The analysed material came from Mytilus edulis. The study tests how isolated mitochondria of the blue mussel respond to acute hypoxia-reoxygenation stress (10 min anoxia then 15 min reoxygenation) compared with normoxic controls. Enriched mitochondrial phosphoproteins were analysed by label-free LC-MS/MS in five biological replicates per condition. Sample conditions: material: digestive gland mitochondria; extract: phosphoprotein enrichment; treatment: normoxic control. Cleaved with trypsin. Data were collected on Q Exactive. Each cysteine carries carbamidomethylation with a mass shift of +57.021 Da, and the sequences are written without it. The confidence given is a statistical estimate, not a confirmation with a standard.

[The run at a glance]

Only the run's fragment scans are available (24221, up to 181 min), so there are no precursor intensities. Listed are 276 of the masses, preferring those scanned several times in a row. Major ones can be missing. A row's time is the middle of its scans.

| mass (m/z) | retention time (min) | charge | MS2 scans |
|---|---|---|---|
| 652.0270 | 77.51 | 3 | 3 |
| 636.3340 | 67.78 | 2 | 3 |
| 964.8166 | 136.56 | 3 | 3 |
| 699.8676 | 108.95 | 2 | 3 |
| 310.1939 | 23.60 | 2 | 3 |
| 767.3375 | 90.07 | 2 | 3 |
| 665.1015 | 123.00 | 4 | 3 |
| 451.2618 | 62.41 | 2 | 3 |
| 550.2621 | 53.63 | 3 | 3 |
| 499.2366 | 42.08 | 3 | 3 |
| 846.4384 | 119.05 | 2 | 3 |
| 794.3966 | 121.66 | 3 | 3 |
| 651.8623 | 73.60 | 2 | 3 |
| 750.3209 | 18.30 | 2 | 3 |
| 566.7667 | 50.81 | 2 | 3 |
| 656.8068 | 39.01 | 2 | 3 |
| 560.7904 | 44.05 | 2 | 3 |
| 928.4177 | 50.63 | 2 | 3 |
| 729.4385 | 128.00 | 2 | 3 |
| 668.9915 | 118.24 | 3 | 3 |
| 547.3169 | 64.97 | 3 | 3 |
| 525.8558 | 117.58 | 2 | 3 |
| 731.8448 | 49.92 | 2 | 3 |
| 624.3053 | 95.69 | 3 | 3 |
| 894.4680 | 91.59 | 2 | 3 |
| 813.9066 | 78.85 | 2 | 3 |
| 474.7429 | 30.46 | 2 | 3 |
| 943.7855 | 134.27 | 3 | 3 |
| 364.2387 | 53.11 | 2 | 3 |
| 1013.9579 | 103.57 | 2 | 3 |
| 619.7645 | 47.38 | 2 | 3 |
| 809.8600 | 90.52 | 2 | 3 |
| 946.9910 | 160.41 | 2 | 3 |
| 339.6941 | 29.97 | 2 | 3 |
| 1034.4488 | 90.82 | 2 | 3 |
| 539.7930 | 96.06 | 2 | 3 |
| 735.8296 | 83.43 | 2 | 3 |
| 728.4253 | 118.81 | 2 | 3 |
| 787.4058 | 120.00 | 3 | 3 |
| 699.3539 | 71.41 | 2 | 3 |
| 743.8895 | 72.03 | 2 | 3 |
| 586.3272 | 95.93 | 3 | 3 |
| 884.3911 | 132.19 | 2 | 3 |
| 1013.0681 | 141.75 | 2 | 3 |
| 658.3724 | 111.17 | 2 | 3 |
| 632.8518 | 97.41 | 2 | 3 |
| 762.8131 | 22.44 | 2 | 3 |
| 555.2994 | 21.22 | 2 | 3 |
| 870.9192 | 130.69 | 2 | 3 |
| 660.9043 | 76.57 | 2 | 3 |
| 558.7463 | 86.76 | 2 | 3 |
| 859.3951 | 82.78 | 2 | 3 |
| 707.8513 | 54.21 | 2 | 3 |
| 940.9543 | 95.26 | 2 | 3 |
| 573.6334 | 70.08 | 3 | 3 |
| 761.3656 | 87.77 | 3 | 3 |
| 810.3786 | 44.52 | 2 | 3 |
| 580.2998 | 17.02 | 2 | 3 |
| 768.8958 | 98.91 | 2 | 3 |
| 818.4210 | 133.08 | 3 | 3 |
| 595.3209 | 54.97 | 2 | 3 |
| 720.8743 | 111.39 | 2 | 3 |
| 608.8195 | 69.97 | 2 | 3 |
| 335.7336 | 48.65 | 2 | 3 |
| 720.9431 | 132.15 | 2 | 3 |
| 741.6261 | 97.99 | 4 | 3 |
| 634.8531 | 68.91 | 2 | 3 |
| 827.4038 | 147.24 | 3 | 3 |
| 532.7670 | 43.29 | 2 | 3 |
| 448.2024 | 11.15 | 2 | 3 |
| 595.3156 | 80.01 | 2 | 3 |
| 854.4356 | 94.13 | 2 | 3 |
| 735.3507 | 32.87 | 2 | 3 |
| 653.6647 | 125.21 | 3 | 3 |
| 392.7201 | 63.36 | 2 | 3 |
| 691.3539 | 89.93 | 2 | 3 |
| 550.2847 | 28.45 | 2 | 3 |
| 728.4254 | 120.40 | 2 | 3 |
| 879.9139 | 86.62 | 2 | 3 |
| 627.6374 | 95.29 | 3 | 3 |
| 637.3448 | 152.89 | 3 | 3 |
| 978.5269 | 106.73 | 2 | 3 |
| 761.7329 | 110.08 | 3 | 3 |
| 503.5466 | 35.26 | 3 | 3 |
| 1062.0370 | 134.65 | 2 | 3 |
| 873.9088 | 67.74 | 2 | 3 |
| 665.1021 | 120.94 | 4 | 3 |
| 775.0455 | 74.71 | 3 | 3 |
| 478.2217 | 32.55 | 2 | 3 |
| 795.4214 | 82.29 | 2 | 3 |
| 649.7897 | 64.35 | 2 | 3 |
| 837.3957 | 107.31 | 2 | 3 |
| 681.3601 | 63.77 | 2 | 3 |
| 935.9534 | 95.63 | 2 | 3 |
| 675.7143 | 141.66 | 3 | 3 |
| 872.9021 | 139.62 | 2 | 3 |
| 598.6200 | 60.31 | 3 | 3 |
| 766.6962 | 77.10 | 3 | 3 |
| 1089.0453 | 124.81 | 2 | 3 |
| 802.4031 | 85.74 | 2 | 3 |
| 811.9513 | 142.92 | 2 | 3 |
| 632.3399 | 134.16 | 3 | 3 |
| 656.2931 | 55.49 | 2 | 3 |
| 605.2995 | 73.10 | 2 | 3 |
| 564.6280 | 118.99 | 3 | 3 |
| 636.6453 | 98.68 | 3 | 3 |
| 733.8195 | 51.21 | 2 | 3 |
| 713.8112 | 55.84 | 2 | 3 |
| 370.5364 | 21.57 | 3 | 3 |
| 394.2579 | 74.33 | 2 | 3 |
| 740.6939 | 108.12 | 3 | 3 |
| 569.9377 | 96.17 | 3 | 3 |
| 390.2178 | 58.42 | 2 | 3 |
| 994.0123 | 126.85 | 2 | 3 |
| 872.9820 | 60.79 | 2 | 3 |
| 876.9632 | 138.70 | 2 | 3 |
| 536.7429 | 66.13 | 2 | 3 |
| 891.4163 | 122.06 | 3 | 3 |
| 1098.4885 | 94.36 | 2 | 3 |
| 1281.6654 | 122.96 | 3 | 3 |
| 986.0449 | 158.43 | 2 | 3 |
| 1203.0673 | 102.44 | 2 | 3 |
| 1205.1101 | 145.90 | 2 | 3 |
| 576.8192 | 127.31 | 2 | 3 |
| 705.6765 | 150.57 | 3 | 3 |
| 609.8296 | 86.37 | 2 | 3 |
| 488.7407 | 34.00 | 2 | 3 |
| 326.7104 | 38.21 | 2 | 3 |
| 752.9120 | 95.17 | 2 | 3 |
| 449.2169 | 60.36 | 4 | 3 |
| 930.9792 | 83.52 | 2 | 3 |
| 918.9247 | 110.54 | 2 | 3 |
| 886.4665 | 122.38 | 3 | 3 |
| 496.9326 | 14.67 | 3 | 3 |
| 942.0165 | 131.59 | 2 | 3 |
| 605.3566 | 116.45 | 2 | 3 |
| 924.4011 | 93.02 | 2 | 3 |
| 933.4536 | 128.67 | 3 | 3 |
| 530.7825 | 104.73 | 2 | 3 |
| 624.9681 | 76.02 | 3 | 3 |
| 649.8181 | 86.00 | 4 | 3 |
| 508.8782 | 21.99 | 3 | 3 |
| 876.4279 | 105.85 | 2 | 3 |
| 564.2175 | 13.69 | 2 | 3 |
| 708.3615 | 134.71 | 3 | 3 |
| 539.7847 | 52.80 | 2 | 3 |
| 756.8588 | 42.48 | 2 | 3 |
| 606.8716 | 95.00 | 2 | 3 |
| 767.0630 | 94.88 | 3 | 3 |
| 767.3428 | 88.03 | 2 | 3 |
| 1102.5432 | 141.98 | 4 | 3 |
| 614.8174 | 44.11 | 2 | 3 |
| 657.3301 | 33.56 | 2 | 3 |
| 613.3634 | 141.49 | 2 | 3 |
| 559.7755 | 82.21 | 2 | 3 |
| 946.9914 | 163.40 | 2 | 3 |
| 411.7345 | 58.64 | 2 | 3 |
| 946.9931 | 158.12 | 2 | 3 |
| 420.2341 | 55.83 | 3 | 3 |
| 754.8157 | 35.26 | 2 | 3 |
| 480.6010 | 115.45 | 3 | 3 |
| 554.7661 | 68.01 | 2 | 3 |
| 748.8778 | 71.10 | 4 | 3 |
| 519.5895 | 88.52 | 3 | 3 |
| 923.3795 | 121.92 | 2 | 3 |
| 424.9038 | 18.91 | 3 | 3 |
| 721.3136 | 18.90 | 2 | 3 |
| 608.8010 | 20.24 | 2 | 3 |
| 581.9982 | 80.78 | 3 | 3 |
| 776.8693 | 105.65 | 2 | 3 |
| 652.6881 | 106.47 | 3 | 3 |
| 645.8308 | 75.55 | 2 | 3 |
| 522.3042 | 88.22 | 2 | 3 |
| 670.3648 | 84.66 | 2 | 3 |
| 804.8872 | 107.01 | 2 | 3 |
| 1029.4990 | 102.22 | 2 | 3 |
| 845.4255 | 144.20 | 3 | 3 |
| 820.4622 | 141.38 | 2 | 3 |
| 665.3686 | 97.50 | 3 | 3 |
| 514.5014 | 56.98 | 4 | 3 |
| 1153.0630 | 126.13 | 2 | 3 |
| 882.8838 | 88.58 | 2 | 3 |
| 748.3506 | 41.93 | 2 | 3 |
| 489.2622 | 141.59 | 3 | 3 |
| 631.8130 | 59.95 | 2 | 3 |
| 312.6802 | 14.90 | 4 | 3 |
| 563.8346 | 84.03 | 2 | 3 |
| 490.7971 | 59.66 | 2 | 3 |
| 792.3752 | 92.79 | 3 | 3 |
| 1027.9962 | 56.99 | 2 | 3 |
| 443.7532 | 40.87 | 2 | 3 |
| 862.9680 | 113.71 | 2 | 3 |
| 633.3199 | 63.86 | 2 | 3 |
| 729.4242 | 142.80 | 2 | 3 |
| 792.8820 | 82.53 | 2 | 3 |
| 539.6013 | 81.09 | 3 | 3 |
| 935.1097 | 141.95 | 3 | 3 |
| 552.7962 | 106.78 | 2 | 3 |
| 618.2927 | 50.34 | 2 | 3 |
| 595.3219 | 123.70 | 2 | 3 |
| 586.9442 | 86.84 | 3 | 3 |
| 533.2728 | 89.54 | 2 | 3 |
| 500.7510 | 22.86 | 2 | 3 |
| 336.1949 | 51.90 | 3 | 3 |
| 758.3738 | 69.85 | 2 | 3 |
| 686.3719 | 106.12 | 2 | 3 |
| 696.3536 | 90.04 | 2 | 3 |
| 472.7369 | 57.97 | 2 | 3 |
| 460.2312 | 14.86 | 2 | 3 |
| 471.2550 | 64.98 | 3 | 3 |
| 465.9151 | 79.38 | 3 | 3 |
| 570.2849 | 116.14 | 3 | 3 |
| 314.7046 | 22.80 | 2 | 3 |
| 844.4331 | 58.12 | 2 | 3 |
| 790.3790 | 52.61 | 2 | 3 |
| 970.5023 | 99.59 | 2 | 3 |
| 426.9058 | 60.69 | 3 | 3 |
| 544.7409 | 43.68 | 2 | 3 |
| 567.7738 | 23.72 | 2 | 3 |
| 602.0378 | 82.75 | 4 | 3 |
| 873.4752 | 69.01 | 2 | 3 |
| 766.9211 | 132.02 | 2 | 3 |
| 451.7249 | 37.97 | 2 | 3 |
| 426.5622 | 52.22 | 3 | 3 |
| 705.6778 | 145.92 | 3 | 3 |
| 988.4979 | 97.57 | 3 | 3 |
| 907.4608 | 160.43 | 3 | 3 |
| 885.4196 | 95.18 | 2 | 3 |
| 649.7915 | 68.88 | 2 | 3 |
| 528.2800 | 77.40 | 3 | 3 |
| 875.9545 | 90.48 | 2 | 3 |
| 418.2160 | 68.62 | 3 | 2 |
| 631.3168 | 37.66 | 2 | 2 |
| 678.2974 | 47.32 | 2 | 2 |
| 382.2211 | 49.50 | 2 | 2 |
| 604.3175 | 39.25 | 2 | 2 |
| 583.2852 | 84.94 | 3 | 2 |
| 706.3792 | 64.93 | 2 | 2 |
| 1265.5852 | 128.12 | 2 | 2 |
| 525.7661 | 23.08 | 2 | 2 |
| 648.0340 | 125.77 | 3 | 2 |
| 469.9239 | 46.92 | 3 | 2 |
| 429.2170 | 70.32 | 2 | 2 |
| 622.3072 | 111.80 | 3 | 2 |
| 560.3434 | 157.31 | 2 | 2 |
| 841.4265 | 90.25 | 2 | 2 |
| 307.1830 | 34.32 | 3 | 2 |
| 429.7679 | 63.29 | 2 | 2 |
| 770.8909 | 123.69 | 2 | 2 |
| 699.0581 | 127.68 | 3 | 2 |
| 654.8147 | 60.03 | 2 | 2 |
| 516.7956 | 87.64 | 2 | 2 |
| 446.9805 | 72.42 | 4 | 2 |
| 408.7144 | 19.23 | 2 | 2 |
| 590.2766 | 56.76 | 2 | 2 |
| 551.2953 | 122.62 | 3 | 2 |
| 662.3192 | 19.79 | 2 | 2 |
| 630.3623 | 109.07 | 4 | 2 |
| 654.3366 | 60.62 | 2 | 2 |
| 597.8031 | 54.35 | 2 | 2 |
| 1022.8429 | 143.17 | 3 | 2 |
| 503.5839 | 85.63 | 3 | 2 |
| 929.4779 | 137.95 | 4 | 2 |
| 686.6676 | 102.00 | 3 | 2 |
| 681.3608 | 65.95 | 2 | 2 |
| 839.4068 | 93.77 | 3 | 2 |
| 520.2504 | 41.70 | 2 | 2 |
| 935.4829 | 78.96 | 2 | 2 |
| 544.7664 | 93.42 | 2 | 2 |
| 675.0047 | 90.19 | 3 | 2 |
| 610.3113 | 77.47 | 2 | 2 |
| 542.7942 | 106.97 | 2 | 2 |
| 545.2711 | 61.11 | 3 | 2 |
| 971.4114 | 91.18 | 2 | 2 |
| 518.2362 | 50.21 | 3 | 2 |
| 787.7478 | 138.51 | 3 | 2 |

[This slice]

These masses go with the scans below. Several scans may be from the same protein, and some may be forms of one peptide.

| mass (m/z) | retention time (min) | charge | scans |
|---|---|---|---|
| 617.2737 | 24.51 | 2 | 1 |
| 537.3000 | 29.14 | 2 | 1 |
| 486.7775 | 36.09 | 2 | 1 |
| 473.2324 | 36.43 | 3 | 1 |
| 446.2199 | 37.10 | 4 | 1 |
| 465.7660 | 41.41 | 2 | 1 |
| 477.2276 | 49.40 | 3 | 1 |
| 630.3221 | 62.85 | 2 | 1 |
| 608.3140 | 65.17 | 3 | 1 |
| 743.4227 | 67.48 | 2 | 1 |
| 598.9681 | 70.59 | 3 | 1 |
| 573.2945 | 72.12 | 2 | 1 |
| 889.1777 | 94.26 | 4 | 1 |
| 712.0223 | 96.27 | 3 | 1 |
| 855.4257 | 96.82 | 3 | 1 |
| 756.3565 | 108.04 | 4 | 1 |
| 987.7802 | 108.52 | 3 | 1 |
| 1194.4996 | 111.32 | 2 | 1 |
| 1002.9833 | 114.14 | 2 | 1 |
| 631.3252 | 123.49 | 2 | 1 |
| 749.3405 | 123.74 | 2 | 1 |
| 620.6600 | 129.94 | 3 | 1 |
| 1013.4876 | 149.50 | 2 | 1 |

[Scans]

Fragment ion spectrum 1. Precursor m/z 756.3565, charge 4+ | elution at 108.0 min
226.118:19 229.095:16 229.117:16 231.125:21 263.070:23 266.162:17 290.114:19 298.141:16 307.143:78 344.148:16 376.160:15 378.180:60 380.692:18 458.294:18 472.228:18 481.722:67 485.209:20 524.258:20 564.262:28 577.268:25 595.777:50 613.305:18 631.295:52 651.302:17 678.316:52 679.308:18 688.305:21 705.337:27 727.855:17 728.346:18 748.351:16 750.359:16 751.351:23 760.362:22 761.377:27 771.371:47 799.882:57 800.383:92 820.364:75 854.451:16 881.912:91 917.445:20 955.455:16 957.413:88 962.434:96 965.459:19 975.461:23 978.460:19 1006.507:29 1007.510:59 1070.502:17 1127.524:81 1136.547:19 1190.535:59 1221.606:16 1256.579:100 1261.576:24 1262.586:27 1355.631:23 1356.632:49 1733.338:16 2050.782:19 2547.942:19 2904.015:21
Assignments: 307.143 -> y2; 378.180 -> y3; 577.268 -> y5; 705.337 -> y6; 820.364 -> y7; 957.413 -> y8; 1070.502 -> y9; 1127.524 -> y10; 564.262 -> y10++; 1256.579 -> y11; 1355.631 -> y12; 678.316 -> y12++; 727.855 -> y13++; 771.371 -> y14++; 799.882 -> y15++; 266.162 -> b2; 613.305 -> b5; 380.692 -> b6++; 962.434 -> b8; 481.722 -> b8++; 1190.535 -> b10; 595.777 -> b10++; 1261.576 -> b11; 631.295 -> b11++; 290.114 -> y2-NH3; 688.305 -> y6-NH3; 229.117 -> int. DL; 800.383 -> y15++ isotope; 1262.586 -> b11 isotope
Best candidate: KHEAFFSDLDAYGSVVEGLHDQAQACK
Confidence: 99%
Could also be: -

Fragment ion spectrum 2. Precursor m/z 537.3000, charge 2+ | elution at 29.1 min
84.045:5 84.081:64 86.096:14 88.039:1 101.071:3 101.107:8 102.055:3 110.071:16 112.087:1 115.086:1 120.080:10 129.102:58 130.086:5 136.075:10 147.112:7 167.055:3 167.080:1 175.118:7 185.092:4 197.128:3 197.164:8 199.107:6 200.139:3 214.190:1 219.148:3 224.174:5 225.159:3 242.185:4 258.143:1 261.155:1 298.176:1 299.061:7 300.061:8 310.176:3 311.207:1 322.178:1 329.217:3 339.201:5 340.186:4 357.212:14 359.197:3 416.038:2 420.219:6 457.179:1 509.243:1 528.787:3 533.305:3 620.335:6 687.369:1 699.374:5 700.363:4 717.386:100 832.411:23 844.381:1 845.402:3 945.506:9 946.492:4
Assignments: 175.118 -> y1; 420.219 -> y4; 533.305 -> y5; 620.335 -> y6; 717.386 -> y7; 359.197 -> y7++; 832.411 -> y8; 945.506 -> y9; 242.185 -> b2; 357.212 -> b3; 699.374 -> y7-H2O; 700.363 -> y7-NH3; 224.174 -> b2-H2O; 225.159 -> b2-NH3; 339.201 -> b3-H2O; 340.186 -> b3-NH3; 101.107 -> a1; 214.190 -> a2; 329.217 -> a3; 528.787 -> prec-NH3++; 167.080 -> int. PS-H2O; 185.092 -> int. PS; 298.176 -> int. PSL; 84.081 -> immonium K-NH3; 86.096 -> immonium L/I; 88.039 -> immonium D; 112.087 -> immonium R-NH3
Best candidate: KLDPSLSASR
Confidence: 99%
Could also be: -

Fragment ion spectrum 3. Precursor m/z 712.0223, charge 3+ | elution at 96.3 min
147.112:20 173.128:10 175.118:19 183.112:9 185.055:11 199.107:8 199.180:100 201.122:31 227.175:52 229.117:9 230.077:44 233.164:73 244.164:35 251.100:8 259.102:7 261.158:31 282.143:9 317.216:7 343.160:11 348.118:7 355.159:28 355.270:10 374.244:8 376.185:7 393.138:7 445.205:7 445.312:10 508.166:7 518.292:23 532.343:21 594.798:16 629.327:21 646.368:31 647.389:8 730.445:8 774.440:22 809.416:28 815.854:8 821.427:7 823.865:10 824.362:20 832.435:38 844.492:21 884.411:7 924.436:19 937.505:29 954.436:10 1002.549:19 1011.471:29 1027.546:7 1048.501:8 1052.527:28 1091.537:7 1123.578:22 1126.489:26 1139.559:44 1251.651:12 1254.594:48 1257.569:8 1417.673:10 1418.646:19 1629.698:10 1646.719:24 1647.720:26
Assignments: nothing assigned
Best candidate: not identified

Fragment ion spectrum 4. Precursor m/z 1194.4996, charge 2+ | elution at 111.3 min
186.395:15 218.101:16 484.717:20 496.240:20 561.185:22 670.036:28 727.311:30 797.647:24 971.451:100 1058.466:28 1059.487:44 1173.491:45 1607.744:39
Assignments: 496.240 -> y4; 971.451 -> y9; 1058.466 -> y10; 1173.491 -> y11
Best candidate: TADSNYETNFADSPFGSSFSDK at M+1
Confidence: 50%
Could also be: none of these 50%

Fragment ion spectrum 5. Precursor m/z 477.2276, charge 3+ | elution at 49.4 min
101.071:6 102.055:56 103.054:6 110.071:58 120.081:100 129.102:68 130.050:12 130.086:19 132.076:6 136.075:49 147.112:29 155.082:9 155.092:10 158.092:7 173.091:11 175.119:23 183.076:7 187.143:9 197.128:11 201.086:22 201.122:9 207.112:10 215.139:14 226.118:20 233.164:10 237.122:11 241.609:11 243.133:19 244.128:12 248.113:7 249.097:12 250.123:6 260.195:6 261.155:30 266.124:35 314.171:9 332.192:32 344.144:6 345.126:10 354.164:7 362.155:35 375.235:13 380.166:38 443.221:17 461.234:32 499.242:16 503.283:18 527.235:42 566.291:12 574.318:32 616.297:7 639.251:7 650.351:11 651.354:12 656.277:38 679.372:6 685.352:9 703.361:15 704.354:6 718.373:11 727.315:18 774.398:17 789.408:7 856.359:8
Assignments: 147.112 -> y1; 261.155 -> y2; 332.192 -> y3; 461.234 -> y4; 574.318 -> y5; 703.361 -> y6; 774.398 -> y7; 266.124 -> b2; 380.166 -> b3; 527.235 -> b4; 656.277 -> b5; 727.315 -> b6; 856.359 -> b7; 129.102 -> y1-H2O; 130.086 -> y1-NH3; 244.128 -> y2-NH3; 443.221 -> y4-H2O; 685.352 -> y6-H2O; 248.113 -> b2-H2O; 249.097 -> b2-NH3; 362.155 -> b3-H2O; 639.251 -> b5-NH3; 499.242 -> a4; 173.091 -> int. EA-CO; 183.076 -> int. EA-H2O; 201.086 -> int. EA; 215.139 -> int. EL-CO; 243.133 -> int. EL; 314.171 -> int. AEL; 101.071 -> immonium Q; 102.055 -> immonium E; 110.071 -> immonium H; 120.081 -> immonium F
Best candidate: HQNFEAELEANK
Confidence: 99%
Could also be: -

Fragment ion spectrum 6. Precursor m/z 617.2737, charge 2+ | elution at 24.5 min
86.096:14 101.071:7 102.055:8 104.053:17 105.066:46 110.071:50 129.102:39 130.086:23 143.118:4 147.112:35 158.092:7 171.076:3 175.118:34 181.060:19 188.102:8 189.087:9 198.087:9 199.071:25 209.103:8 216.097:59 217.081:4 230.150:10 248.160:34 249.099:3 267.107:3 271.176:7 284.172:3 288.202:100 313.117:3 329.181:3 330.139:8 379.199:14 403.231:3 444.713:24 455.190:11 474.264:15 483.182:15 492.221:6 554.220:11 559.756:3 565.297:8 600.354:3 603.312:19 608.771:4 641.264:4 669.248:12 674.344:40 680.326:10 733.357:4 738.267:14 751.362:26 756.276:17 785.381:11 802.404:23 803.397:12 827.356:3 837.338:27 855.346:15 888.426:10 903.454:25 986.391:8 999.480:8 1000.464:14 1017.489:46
Assignments: 147.112 -> y1; 248.160 -> y2; 379.199 -> y3; 565.297 -> y5; 680.326 -> y6; 751.362 -> y7; 888.426 -> y8; 444.713 -> y8++; 559.756 -> y10++; 217.081 -> b2; 483.182 -> b4; 554.220 -> b5; 669.248 -> b6; 756.276 -> b7; 855.346 -> b8; 986.391 -> b9; 129.102 -> y1-H2O; 130.086 -> y1-NH3; 230.150 -> y2-H2O; 733.357 -> y7-H2O; 199.071 -> b2-H2O; 738.267 -> b7-H2O; 837.338 -> b8-H2O; 189.087 -> a2; 455.190 -> a4; 827.356 -> a8; 209.103 -> int. HA; 249.099 -> int. EH-H2O; 267.107 -> int. EH; 102.055 -> immonium E; 104.053 -> immonium M; 110.071 -> immonium H
Best candidate: DTEHADSVMTK
Confidence: 99%
Could also be: -

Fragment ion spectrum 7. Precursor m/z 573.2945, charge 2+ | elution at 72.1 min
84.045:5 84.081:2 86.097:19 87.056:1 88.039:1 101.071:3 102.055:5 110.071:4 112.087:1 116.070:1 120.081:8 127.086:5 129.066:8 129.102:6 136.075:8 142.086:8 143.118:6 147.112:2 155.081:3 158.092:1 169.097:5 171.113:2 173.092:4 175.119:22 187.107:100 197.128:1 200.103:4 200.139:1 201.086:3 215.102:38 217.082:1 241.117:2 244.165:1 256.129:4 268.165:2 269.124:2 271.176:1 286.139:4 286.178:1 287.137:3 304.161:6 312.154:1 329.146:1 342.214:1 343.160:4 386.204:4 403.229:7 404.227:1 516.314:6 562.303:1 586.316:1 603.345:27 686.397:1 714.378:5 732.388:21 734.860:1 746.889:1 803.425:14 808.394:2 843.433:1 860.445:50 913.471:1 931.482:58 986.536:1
Assignments: 175.119 -> y1; 304.161 -> y2; 403.229 -> y3; 516.314 -> y4; 603.345 -> y5; 732.388 -> y6; 803.425 -> y7; 860.445 -> y8; 931.482 -> y9; 215.102 -> b2; 286.139 -> b3; 343.160 -> b4; 158.092 -> y1-NH3; 287.137 -> y2-NH3; 386.204 -> y3-NH3; 586.316 -> y5-NH3; 714.378 -> y6-H2O; 913.471 -> y9-H2O; 88.039 -> a1; 187.107 -> a2; 101.071 -> int. AG-CO; 129.066 -> int. AG; 143.118 -> int. VA-CO; 171.113 -> int. VA; 173.092 -> int. AE-CO; 200.103 -> int. AGA; 201.086 -> int. AE; 217.082 -> int. ES; 329.146 -> int. AGAE; 84.045 -> immonium E-H2O; 86.097 -> immonium L/I; 102.055 -> immonium E; 112.087 -> immonium R-NH3
Best candidate: DVAGAESLVER
Confidence: 99%
Could also be: -

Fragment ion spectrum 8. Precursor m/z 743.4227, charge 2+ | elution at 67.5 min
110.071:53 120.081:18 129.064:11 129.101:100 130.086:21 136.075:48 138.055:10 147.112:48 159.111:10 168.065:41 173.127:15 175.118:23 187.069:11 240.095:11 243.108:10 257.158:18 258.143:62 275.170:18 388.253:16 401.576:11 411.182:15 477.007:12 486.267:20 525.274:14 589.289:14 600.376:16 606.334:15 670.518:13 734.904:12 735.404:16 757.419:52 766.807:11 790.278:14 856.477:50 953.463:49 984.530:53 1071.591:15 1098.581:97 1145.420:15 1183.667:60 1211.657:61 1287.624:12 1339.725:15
Assignments: 147.112 -> y1; 275.170 -> y2; 388.253 -> y3; 486.267 -> b4; 757.419 -> b7; 856.477 -> b8; 984.530 -> b9; 1098.581 -> b10; 1211.657 -> b11; 606.334 -> b11++; 1339.725 -> b12; 129.101 -> y1-H2O; 130.086 -> y1-NH3; 257.158 -> y2-H2O; 258.143 -> y2-NH3; 1183.667 -> a11; 734.904 -> prec-NH3++; 243.108 -> int. QN; 735.404 -> prec-NH3++ isotope
Best candidate: TRLDLTGVQNLQK
Confidence: 99%
Could also be: -

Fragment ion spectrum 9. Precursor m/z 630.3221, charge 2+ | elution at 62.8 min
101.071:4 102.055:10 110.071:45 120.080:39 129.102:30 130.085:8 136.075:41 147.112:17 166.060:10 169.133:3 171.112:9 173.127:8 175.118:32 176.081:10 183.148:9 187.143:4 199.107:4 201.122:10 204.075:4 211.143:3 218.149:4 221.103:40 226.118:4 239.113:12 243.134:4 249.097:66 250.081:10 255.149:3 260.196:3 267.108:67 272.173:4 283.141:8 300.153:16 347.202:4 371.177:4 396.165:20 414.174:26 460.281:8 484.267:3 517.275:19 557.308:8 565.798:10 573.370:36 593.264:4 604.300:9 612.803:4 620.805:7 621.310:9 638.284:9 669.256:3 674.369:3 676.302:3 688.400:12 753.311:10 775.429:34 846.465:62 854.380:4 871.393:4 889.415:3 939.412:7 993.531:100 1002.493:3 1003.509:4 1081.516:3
Assignments: 175.118 -> y1; 347.202 -> y3; 460.281 -> y4; 573.370 -> y5; 688.400 -> y6; 775.429 -> y7; 846.465 -> y8; 993.531 -> y9; 565.798 -> y10++; 267.108 -> b2; 414.174 -> b3; 249.097 -> b2-H2O; 396.165 -> b3-H2O; 669.256 -> b6-H2O; 102.055 -> a1; 239.113 -> a2; 621.310 -> prec-H2O++; 110.071 -> immonium H; 120.080 -> immonium F
Best candidate: EHFASDIITAR
Confidence: 99%
Could also be: -

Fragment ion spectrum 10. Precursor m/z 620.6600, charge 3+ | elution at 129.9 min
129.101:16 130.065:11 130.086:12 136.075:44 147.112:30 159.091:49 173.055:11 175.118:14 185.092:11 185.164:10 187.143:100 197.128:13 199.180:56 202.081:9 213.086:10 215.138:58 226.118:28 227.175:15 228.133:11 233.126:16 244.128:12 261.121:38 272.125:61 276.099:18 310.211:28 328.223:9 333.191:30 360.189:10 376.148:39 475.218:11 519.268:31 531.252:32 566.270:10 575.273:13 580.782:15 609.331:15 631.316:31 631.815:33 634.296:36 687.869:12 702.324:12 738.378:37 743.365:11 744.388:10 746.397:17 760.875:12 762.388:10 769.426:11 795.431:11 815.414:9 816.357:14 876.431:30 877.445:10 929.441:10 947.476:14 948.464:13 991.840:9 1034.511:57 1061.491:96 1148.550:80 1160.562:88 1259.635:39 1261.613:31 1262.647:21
Assignments: 147.112 -> y1; 333.191 -> y2; 519.268 -> y3; 634.296 -> y4; 762.388 -> y5; 876.431 -> y6; 947.476 -> y7; 1034.511 -> y8; 1148.550 -> y9; 1261.613 -> y10; 631.316 -> y10++; 687.869 -> y11++; 738.378 -> y12++; 173.055 -> b2; 272.125 -> b3; 129.101 -> y1-H2O; 130.086 -> y1-NH3; 744.388 -> y5-H2O; 566.270 -> y9-NH3++; 244.128 -> a3; 310.211 -> int. LTL-H2O; 328.223 -> int. LTL; 159.091 -> immonium W; 631.815 -> y10++ isotope
Best candidate: GDVLTLLNSANKDWWK
Confidence: 99%
Could also be: -
Probably mixed in: ILDPYVVGEEHYTVAR/3 at m/z 620.99, with 175.118 -> y1; 227.175 -> b2; 609.331 -> y5; 746.397 -> y6; 1061.491 -> y9; 1160.562 -> y10; 1259.635 -> y11

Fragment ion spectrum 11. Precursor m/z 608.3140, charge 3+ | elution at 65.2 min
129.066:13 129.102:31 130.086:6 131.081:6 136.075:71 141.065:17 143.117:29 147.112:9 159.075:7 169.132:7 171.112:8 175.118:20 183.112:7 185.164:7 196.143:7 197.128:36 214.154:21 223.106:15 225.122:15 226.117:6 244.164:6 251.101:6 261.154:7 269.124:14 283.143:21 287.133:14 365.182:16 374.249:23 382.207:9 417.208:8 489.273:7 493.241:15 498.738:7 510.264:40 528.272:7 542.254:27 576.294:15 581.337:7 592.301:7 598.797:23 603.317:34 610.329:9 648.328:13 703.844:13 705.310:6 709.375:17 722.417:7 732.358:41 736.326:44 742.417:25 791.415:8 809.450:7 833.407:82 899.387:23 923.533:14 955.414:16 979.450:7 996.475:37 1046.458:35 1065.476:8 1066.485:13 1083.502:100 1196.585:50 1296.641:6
Assignments: 147.112 -> y1; 374.249 -> y3; 489.273 -> y4; 603.317 -> y5; 732.358 -> y6; 833.407 -> y7; 417.208 -> y7++; 996.475 -> y8; 498.738 -> y8++; 1083.502 -> y9; 542.254 -> y9++; 1196.585 -> y10; 598.797 -> y10++; 648.328 -> y11++; 528.272 -> b5; 129.102 -> y1-H2O; 130.086 -> y1-NH3; 979.450 -> y8-NH3; 703.844 -> y12-NH3++; 225.122 -> b2-NH3; 382.207 -> b4-H2O; 510.264 -> b5-H2O; 722.417 -> b7-H2O; 809.450 -> b8-H2O; 214.154 -> a2; 131.081 -> int. GT-CO; 141.065 -> int. GT-H2O; 143.117 -> int. LG-CO; 159.075 -> int. GT; 171.112 -> int. LG; 223.106 -> int. SY-CO; 251.101 -> int. SY; 269.124 -> int. GTQ-H2O; 287.133 -> int. GTQ; 136.075 -> immonium Y
Best candidate: QLGTQVLSYTENDRAK
Confidence: 99%
Could also be: -

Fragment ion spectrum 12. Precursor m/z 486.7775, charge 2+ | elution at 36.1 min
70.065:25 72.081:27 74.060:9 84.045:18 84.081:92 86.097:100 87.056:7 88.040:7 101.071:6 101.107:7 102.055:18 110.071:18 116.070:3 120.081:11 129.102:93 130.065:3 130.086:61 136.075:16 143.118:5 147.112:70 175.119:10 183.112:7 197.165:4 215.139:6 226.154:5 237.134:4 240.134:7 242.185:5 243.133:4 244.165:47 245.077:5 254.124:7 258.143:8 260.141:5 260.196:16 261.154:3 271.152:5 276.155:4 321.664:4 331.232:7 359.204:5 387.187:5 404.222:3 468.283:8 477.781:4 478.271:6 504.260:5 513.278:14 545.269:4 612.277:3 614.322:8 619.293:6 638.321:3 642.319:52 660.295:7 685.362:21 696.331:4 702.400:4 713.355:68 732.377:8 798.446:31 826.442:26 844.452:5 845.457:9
Assignments: 147.112 -> y1; 260.196 -> y2; 331.232 -> y3; 702.400 -> y6; 271.152 -> b2; 513.278 -> b4; 642.319 -> b5; 321.664 -> b5++; 713.355 -> b6; 826.442 -> b7; 129.102 -> y1-H2O; 130.086 -> y1-NH3; 242.185 -> y2-H2O; 254.124 -> b2-NH3; 696.331 -> b6-NH3; 87.056 -> a1; 614.322 -> a5; 685.362 -> a6; 798.446 -> a7; 215.139 -> int. LE-CO; 243.133 -> int. LE; 84.045 -> immonium E-H2O; 84.081 -> immonium K-NH3; 86.097 -> immonium L/I; 101.107 -> immonium K; 102.055 -> immonium E
Best candidate: NRLEEALK
Confidence: 99%
Could also be: -

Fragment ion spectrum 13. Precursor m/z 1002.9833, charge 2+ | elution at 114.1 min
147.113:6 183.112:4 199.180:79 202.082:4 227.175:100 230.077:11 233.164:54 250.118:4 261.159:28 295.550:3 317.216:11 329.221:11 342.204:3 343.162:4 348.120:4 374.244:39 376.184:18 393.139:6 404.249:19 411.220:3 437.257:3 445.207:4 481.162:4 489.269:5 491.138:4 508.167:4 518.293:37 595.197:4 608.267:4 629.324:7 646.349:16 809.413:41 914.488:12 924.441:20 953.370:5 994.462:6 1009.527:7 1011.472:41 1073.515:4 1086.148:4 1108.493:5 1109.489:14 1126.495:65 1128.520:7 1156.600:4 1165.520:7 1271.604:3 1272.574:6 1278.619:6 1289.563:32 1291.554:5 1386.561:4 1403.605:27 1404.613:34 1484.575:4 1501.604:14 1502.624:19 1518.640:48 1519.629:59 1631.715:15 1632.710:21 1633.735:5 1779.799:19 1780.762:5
Assignments: 147.113 -> y1; 317.216 -> y3; 404.249 -> y4; 518.293 -> y5; 646.349 -> y6; 809.413 -> y7; 924.441 -> y8; 1011.472 -> y9; 1126.495 -> y10; 1289.563 -> y11; 1403.605 -> y12; 1518.640 -> y13; 1631.715 -> y14; 227.175 -> b2; 374.244 -> b3; 629.324 -> y6-NH3; 1108.493 -> y10-H2O; 1501.604 -> y13-NH3; 199.180 -> a2; 994.462 -> prec-NH3++; 202.082 -> int. NS; 230.077 -> int. DN; 233.164 -> int. IF-CO; 261.159 -> int. IF; 343.162 -> int. IDN; 376.184 -> int. FID; 393.139 -> int. DNY; 489.269 -> int. IFID; 508.167 -> int. DNYD; 1404.613 -> y12 isotope; 1632.710 -> y14 isotope
Best candidate: LIFIDNYDSDYQNSGLK
Confidence: 50%
Could also be: IIFIDNYDSDYQNSGLK 50%
Leucine and isoleucine cannot be told apart here.

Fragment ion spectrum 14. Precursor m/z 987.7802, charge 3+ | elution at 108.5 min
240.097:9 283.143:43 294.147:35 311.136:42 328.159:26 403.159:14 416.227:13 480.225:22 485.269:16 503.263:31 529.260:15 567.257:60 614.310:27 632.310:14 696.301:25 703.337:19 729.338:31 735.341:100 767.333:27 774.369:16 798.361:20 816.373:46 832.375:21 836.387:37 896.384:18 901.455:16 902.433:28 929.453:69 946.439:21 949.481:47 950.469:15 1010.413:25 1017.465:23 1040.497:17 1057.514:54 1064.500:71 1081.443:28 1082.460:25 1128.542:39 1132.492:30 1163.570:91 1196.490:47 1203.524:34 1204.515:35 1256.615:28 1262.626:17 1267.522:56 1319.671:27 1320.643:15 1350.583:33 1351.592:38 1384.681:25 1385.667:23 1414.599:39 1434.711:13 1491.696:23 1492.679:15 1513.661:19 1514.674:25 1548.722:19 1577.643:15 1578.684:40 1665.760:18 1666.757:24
Assignments: 294.147 -> y2; 480.225 -> y3; 567.257 -> y4; 696.301 -> y5; 767.333 -> y6; 896.384 -> y7; 1010.413 -> y8; 1081.443 -> y9; 1196.490 -> y10; 1267.522 -> y11; 1414.599 -> y12; 1577.643 -> y13; 485.269 -> b4; 614.310 -> b5; 729.338 -> b6; 816.373 -> b7; 929.453 -> b8; 1057.514 -> b9; 529.260 -> b9++; 1128.542 -> b10; 1256.615 -> b11; 1384.681 -> b12; 774.369 -> b13++; 416.227 -> y3-CH4SO; 503.263 -> y4-CH4SO; 703.337 -> y6-CH4SO; 832.375 -> y7-CH4SO; 1017.465 -> y9-CH4SO; 1132.492 -> y10-CH4SO; 1203.524 -> y11-CH4SO; 1350.583 -> y12-CH4SO; 1513.661 -> y13-CH4SO; 798.361 -> b7-H2O; 1040.497 -> b9-NH3; 901.455 -> a8; 283.143 -> int. YF-CO; 311.136 -> int. YF; 328.159 -> int. QAQ; 403.159 -> int. ESW; 1351.592 -> y12-CH4SO isotope; 1514.674 -> y13-CH4SO isotope
Best candidate: KQDLEDSLQAQQYFADANEAESWM(ox)K
Confidence: 99%
Could also be: -

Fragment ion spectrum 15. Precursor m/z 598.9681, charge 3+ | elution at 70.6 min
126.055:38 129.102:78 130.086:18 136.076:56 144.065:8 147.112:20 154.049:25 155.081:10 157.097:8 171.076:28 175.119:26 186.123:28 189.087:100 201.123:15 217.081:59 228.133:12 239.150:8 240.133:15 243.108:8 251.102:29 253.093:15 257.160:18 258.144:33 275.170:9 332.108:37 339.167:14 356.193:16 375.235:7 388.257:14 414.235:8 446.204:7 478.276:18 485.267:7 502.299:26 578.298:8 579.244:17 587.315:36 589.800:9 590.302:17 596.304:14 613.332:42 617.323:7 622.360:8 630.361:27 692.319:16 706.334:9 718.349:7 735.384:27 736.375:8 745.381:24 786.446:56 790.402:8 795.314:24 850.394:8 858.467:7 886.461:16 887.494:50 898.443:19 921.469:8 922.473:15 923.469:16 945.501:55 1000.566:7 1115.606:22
Assignments: 147.112 -> y1; 275.170 -> y2; 388.257 -> y3; 502.299 -> y4; 630.361 -> y5; 786.446 -> y7; 887.494 -> y8; 1115.606 -> y10; 622.360 -> y11++; 217.081 -> b2; 332.108 -> b3; 795.314 -> b7; 129.102 -> y1-H2O; 130.086 -> y1-NH3; 257.160 -> y2-H2O; 258.144 -> y2-NH3; 485.267 -> y4-NH3; 613.332 -> y5-NH3; 189.087 -> a2; 157.097 -> int. GV; 186.123 -> int. GK; 228.133 -> int. VQ; 243.108 -> int. QN; 356.193 -> int. QNL; 414.235 -> int. GKDL; 136.076 -> immonium Y
Best candidate: SEDYGKDLTGVQNLQK
Confidence: 99%
Could also be: -

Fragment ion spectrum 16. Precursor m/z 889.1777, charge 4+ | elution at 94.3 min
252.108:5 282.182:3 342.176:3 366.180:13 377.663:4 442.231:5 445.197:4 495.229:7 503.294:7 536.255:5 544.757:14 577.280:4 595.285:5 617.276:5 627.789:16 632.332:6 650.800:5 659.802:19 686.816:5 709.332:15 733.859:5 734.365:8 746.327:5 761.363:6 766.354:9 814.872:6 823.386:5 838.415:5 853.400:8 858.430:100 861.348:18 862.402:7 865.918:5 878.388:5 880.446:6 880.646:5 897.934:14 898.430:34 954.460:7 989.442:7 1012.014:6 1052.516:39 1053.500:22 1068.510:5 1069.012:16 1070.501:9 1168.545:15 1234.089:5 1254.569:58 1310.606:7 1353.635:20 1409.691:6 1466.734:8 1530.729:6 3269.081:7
Assignments: 503.294 -> y4; 632.332 -> y5; 858.430 -> y7; 1052.516 -> y9; 1254.569 -> y11; 627.789 -> y11++; 1353.635 -> y12; 1466.734 -> y13; 733.859 -> y13++; 862.402 -> y15++; 897.934 -> y16++; 954.460 -> y17++; 1068.510 -> y19++; 366.180 -> b3; 617.276 -> b5; 746.327 -> b6; 861.348 -> b7; 989.442 -> b8; 495.229 -> b8++; 544.757 -> b9++; 595.285 -> b10++; 659.802 -> b11++; 709.332 -> b12++; 766.354 -> b13++; 823.386 -> b14++; 853.400 -> b23+++; 1070.501 -> b9-H2O; 536.255 -> b9-NH3++; 650.800 -> b11-H2O++; 814.872 -> b14-NH3++; 252.108 -> int. HN; 342.176 -> int. NNL; 442.231 -> int. LAEQ; 734.365 -> y13++ isotope; 898.430 -> y16++ isotope; 1069.012 -> y19++ isotope
Best candidate: DLHNHEDKVTEVNNLAEQLVSDGHPEENTIR at M+1
Confidence: 80%
Could also be: DLHNHEDKVTEVNN(deam)LAEQLVSDGHPEENTIR 10%
Deamidation and a 13C precursor both add about 1 Da.

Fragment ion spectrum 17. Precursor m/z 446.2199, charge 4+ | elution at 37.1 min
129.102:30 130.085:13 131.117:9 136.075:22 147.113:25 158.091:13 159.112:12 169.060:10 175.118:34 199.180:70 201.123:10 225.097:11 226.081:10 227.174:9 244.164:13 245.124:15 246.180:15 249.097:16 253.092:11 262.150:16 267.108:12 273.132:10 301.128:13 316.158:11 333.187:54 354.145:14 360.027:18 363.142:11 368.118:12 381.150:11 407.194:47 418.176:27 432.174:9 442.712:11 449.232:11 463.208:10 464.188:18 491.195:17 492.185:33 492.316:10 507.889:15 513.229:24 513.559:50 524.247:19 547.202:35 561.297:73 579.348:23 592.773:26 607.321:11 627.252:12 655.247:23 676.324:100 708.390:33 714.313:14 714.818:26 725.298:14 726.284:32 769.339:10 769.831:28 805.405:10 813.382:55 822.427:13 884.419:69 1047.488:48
Assignments: 175.118 -> y1; 262.150 -> y2; 333.187 -> y3; 561.297 -> y5; 676.324 -> y6; 813.382 -> y7; 407.194 -> y7++; 884.419 -> y8; 442.712 -> y8++; 1047.488 -> y9; 524.247 -> y9++; 592.773 -> y10++; 714.313 -> y12++; 227.174 -> b2; 158.091 -> y1-NH3; 245.124 -> y2-NH3; 316.158 -> y3-NH3; 769.339 -> y13-H2O++; 769.831 -> y13-NH3++; 199.180 -> a2; 225.097 -> int. HD-CO; 249.097 -> int. EH-H2O; 253.092 -> int. HD; 267.108 -> int. EH; 273.132 -> int. HY-CO; 301.128 -> int. HY; 363.142 -> int. NEH-H2O; 368.118 -> int. HDD; 381.150 -> int. NEH; 136.075 -> immonium Y
Best candidate: LIQNEHYAHDDIASR
Confidence: 99%
Could also be: -

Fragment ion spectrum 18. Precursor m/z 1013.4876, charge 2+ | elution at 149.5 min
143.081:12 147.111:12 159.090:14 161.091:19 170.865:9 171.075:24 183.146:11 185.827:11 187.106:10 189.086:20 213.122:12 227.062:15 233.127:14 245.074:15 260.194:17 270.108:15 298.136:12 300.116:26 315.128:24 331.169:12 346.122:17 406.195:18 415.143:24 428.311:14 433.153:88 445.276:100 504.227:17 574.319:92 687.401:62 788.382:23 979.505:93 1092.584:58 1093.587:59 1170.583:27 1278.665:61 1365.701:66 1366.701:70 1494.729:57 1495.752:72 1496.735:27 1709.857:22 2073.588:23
Assignments: 147.111 -> y1; 260.194 -> y2; 445.276 -> y4; 574.319 -> y5; 687.401 -> y6; 979.505 -> y8; 1092.584 -> y9; 1278.665 -> y10; 1365.701 -> y11; 1494.729 -> y12; 189.086 -> b2; 433.153 -> b4; 171.075 -> b2-H2O; 300.116 -> b3-H2O; 415.143 -> b4-H2O; 161.091 -> a2; 245.074 -> int. ED; 315.128 -> int. EGQ; 346.122 -> int. TED; 406.195 -> int. LYE; 159.090 -> immonium W; 1093.587 -> y9 isotope; 1366.701 -> y11 isotope
Best candidate: STEDVESWLYEIEGQLK
Confidence: 99%
Could also be: -

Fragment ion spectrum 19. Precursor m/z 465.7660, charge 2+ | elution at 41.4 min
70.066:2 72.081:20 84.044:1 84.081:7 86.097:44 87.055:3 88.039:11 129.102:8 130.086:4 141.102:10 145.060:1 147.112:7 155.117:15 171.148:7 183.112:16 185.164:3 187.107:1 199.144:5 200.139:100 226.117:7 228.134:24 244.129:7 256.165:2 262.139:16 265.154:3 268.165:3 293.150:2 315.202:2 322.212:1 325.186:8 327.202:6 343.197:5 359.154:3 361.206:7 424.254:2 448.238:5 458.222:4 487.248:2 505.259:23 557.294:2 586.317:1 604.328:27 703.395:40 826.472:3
Assignments: 147.112 -> y1; 262.139 -> y2; 361.206 -> y3; 448.238 -> y4; 505.259 -> y5; 604.328 -> y6; 703.395 -> y7; 228.134 -> b2; 327.202 -> b3; 129.102 -> y1-H2O; 130.086 -> y1-NH3; 244.129 -> y2-H2O; 343.197 -> y3-H2O; 487.248 -> y5-H2O; 586.317 -> y6-H2O; 87.055 -> a1; 200.139 -> a2; 145.060 -> int. GS; 171.148 -> int. VV-CO; 187.107 -> int. SV; 199.144 -> int. VV; 256.165 -> int. VVG; 359.154 -> int. GSVD; 72.081 -> immonium V; 84.081 -> immonium K-NH3; 86.097 -> immonium L/I; 88.039 -> immonium D
Best candidate: NIVVGSVDK
Confidence: 99%
Could also be: -

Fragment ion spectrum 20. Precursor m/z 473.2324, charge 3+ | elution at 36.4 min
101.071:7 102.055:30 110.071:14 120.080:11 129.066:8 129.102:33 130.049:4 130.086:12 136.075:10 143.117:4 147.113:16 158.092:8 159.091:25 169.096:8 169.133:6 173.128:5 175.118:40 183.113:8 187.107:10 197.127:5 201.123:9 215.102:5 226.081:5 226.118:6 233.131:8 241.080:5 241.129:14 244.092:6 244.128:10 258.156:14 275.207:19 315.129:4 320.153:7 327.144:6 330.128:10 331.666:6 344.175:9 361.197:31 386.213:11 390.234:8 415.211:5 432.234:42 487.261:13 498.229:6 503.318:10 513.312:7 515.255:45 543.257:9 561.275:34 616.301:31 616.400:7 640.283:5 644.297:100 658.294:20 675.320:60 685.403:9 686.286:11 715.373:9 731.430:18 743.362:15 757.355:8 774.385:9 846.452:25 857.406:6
Assignments: 175.118 -> y1; 361.197 -> y2; 432.234 -> y3; 561.275 -> y4; 675.320 -> y5; 774.385 -> y6; 258.156 -> b2; 386.213 -> b3; 515.255 -> b4; 644.297 -> b5; 743.362 -> b6; 857.406 -> b7; 158.092 -> y1-NH3; 344.175 -> y2-NH3; 415.211 -> y3-NH3; 658.294 -> y5-NH3; 757.355 -> y6-NH3; 241.129 -> b2-NH3; 498.229 -> b4-NH3; 487.261 -> a4; 616.301 -> a5; 715.373 -> a6; 226.081 -> int. NE-H2O; 244.092 -> int. NE; 315.129 -> int. NEA; 101.071 -> immonium Q; 102.055 -> immonium E; 159.091 -> immonium W
Best candidate: TRQEEVNEAWR
Confidence: 99%
Could also be: -

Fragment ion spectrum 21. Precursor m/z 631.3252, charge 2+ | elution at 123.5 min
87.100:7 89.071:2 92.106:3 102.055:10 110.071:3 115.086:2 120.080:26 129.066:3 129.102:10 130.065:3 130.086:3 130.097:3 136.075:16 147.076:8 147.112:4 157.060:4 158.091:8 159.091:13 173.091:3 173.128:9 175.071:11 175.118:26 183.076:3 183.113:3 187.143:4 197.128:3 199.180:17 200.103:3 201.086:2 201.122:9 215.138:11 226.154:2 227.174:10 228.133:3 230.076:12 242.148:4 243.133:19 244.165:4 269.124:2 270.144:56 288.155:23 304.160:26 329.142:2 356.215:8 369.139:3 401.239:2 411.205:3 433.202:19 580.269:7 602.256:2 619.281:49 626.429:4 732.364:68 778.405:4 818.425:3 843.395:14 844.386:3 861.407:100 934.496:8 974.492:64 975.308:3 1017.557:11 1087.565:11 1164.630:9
Assignments: 175.118 -> y1; 304.160 -> y2; 433.202 -> y3; 619.281 -> y4; 732.364 -> y5; 861.407 -> y6; 974.492 -> y7; 1087.565 -> y8; 175.071 -> b2; 288.155 -> b3; 401.239 -> b4; 158.091 -> y1-NH3; 602.256 -> y4-NH3; 843.395 -> y6-H2O; 844.386 -> y6-NH3; 157.060 -> b2-H2O; 270.144 -> b3-H2O; 147.076 -> a2; 173.128 -> int. SL-CO; 183.113 -> int. SL-H2O; 199.180 -> int. LL-CO; 201.122 -> int. SL; 215.138 -> int. LE-CO; 227.174 -> int. LL; 243.133 -> int. LE; 356.215 -> int. LLE; 102.055 -> immonium E; 159.091 -> immonium W
Best candidate: SSLLELWEER
Confidence: 99%
Could also be: -

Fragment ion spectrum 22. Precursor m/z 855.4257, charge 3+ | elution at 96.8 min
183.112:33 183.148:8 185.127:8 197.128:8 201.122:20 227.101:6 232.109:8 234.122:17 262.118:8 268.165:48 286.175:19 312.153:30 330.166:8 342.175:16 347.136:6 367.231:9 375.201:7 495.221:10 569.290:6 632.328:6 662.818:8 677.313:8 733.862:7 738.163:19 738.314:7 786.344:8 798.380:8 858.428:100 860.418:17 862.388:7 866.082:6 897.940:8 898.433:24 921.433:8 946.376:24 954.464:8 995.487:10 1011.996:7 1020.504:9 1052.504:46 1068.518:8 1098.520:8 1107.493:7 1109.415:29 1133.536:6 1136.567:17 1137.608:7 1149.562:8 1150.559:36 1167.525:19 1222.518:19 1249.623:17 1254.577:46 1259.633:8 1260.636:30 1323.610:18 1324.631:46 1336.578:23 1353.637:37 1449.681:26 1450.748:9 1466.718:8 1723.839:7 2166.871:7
Assignments: 632.328 -> y5; 858.428 -> y7; 995.487 -> y8; 1052.504 -> y9; 1167.525 -> y10; 1254.577 -> y11; 1353.637 -> y12; 677.313 -> y12++; 1466.718 -> y13; 733.862 -> y13++; 1723.839 -> y15; 897.940 -> y16++; 954.464 -> y17++; 1068.518 -> y19++; 201.122 -> b2; 330.166 -> b3; 1449.681 -> y13-NH3; 183.112 -> b2-H2O; 312.153 -> b3-H2O; 185.127 -> int. LA; 227.101 -> int. PE; 342.175 -> int. NNL
Best candidate: VTEVNNLAEQLVSDGHPEENTIR
Confidence: 99%
Could also be: -

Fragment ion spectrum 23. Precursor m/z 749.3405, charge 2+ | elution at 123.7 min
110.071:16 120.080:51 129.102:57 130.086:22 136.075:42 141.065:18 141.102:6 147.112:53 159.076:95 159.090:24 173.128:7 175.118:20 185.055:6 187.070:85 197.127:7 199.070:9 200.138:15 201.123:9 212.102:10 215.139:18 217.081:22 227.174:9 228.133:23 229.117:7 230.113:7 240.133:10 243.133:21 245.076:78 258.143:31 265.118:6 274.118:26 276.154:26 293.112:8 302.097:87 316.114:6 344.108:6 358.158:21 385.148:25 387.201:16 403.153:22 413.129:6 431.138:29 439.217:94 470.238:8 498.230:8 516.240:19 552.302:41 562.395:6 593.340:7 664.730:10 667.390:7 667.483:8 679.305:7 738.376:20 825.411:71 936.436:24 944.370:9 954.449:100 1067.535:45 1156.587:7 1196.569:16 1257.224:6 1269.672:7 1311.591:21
Assignments: 147.112 -> y1; 276.154 -> y2; 439.217 -> y3; 552.302 -> y4; 738.376 -> y5; 825.411 -> y6; 954.449 -> y7; 1067.535 -> y8; 1196.569 -> y9; 1311.591 -> y10; 187.070 -> b2; 302.097 -> b3; 431.138 -> b4; 129.102 -> y1-H2O; 130.086 -> y1-NH3; 258.143 -> y2-H2O; 936.436 -> y7-H2O; 413.129 -> b4-H2O; 159.076 -> a2; 199.070 -> int. ES-H2O; 215.139 -> int. EL-CO; 217.081 -> int. ES; 243.133 -> int. EL; 245.076 -> int. DE; 265.118 -> int. YE-CO; 274.118 -> int. SW; 293.112 -> int. YE; 316.114 -> int. ADE; 358.158 -> int. DEL; 387.201 -> int. SWI; 516.240 -> int. LESW; 136.075 -> immonium Y; 159.090 -> immonium W
Best candidate: DADELESWIYEK
Confidence: 99%
Could also be: -

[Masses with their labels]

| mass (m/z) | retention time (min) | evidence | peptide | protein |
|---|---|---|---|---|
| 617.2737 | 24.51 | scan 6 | DTEHADSVMTK | SPTA (A0A8S3VPY6) |
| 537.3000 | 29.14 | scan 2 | KLDPSLSASR | SPTA (A0A8S3VPY6) |
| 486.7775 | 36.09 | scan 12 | NRLEEALK | SPTA (A0A8S3VPY6) |
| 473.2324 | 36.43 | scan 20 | TRQEEVNEAWR | SPTA (A0A8S3VPY6) |
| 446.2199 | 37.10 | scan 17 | LIQNEHYAHDDIASR | SPTA (A0A8S3VPY6) |
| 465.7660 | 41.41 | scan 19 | NIVVGSVDK | H5p (J9QWJ4) |
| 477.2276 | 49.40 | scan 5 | HQNFEAELEANK | SPTA (A0A8S3VPY6) |
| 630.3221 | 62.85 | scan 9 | EHFASDIITAR | SPTA (A0A8S3VPY6) |
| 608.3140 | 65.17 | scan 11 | QLGTQVLSYTENDRAK | H5p (J9QWJ4) |
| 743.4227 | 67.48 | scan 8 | TRLDLTGVQNLQK | SPTA (A0A8S3VPY6) |
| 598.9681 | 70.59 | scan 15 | SEDYGKDLTGVQNLQK | a variant or close relative of SPTA (A0A8S3VPY6) |
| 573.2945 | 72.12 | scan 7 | DVAGAESLVER | SPTA (A0A8S3VPY6) |
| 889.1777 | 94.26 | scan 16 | DLHNHEDKVTEVNNLAEQLVSDGHPEENTIR at M+1 (uncertain) | SPTA (A0A8S3VPY6) |
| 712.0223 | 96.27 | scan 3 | no label | - |
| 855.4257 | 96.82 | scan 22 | VTEVNNLAEQLVSDGHPEENTIR | SPTA (A0A8S3VPY6) |
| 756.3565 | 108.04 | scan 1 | KHEAFFSDLDAYGSVVEGLHDQAQACK | SPTA (A0A8S3VPY6) |
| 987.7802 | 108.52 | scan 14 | KQDLEDSLQAQQYFADANEAESWM(ox)K | SPTA (A0A8S3VPY6) |
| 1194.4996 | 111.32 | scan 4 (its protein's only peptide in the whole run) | TADSNYETNFADSPFGSSFSDK at M+1 (uncertain) | Uncharacterized protein (A0A8S3V558), if the peptide is right (rests on one peptide) |
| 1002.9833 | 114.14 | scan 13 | LIFIDNYDSDYQNSGLK (I or L uncertain) | H5p (J9QWJ4) |
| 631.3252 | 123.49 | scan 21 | SSLLELWEER | SPTA (A0A8S3VPY6) |
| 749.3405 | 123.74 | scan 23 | DADELESWIYEK | SPTA (A0A8S3VPY6) |
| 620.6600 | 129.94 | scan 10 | GDVLTLLNSANKDWWK | SPTA (A0A8S3VPY6) |
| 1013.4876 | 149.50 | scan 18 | STEDVESWLYEIEGQLK | SPTA (A0A8S3VPY6) |

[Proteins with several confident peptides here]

- Scans 1, 2, 5, 6, 7, 8, 9, 10, 12, 14, 15, 16, 17, 18, 20, 21, 22 and 23: 18 peptides of SPTA (MEDL_68691, A0A8S3VPY6) or of its close relatives.
- Scans 11, 13 and 19: 3 peptides of H5p (J9QWJ4). These scans cover residues 70-86, 100-115 and 247-255 of its 357 residues.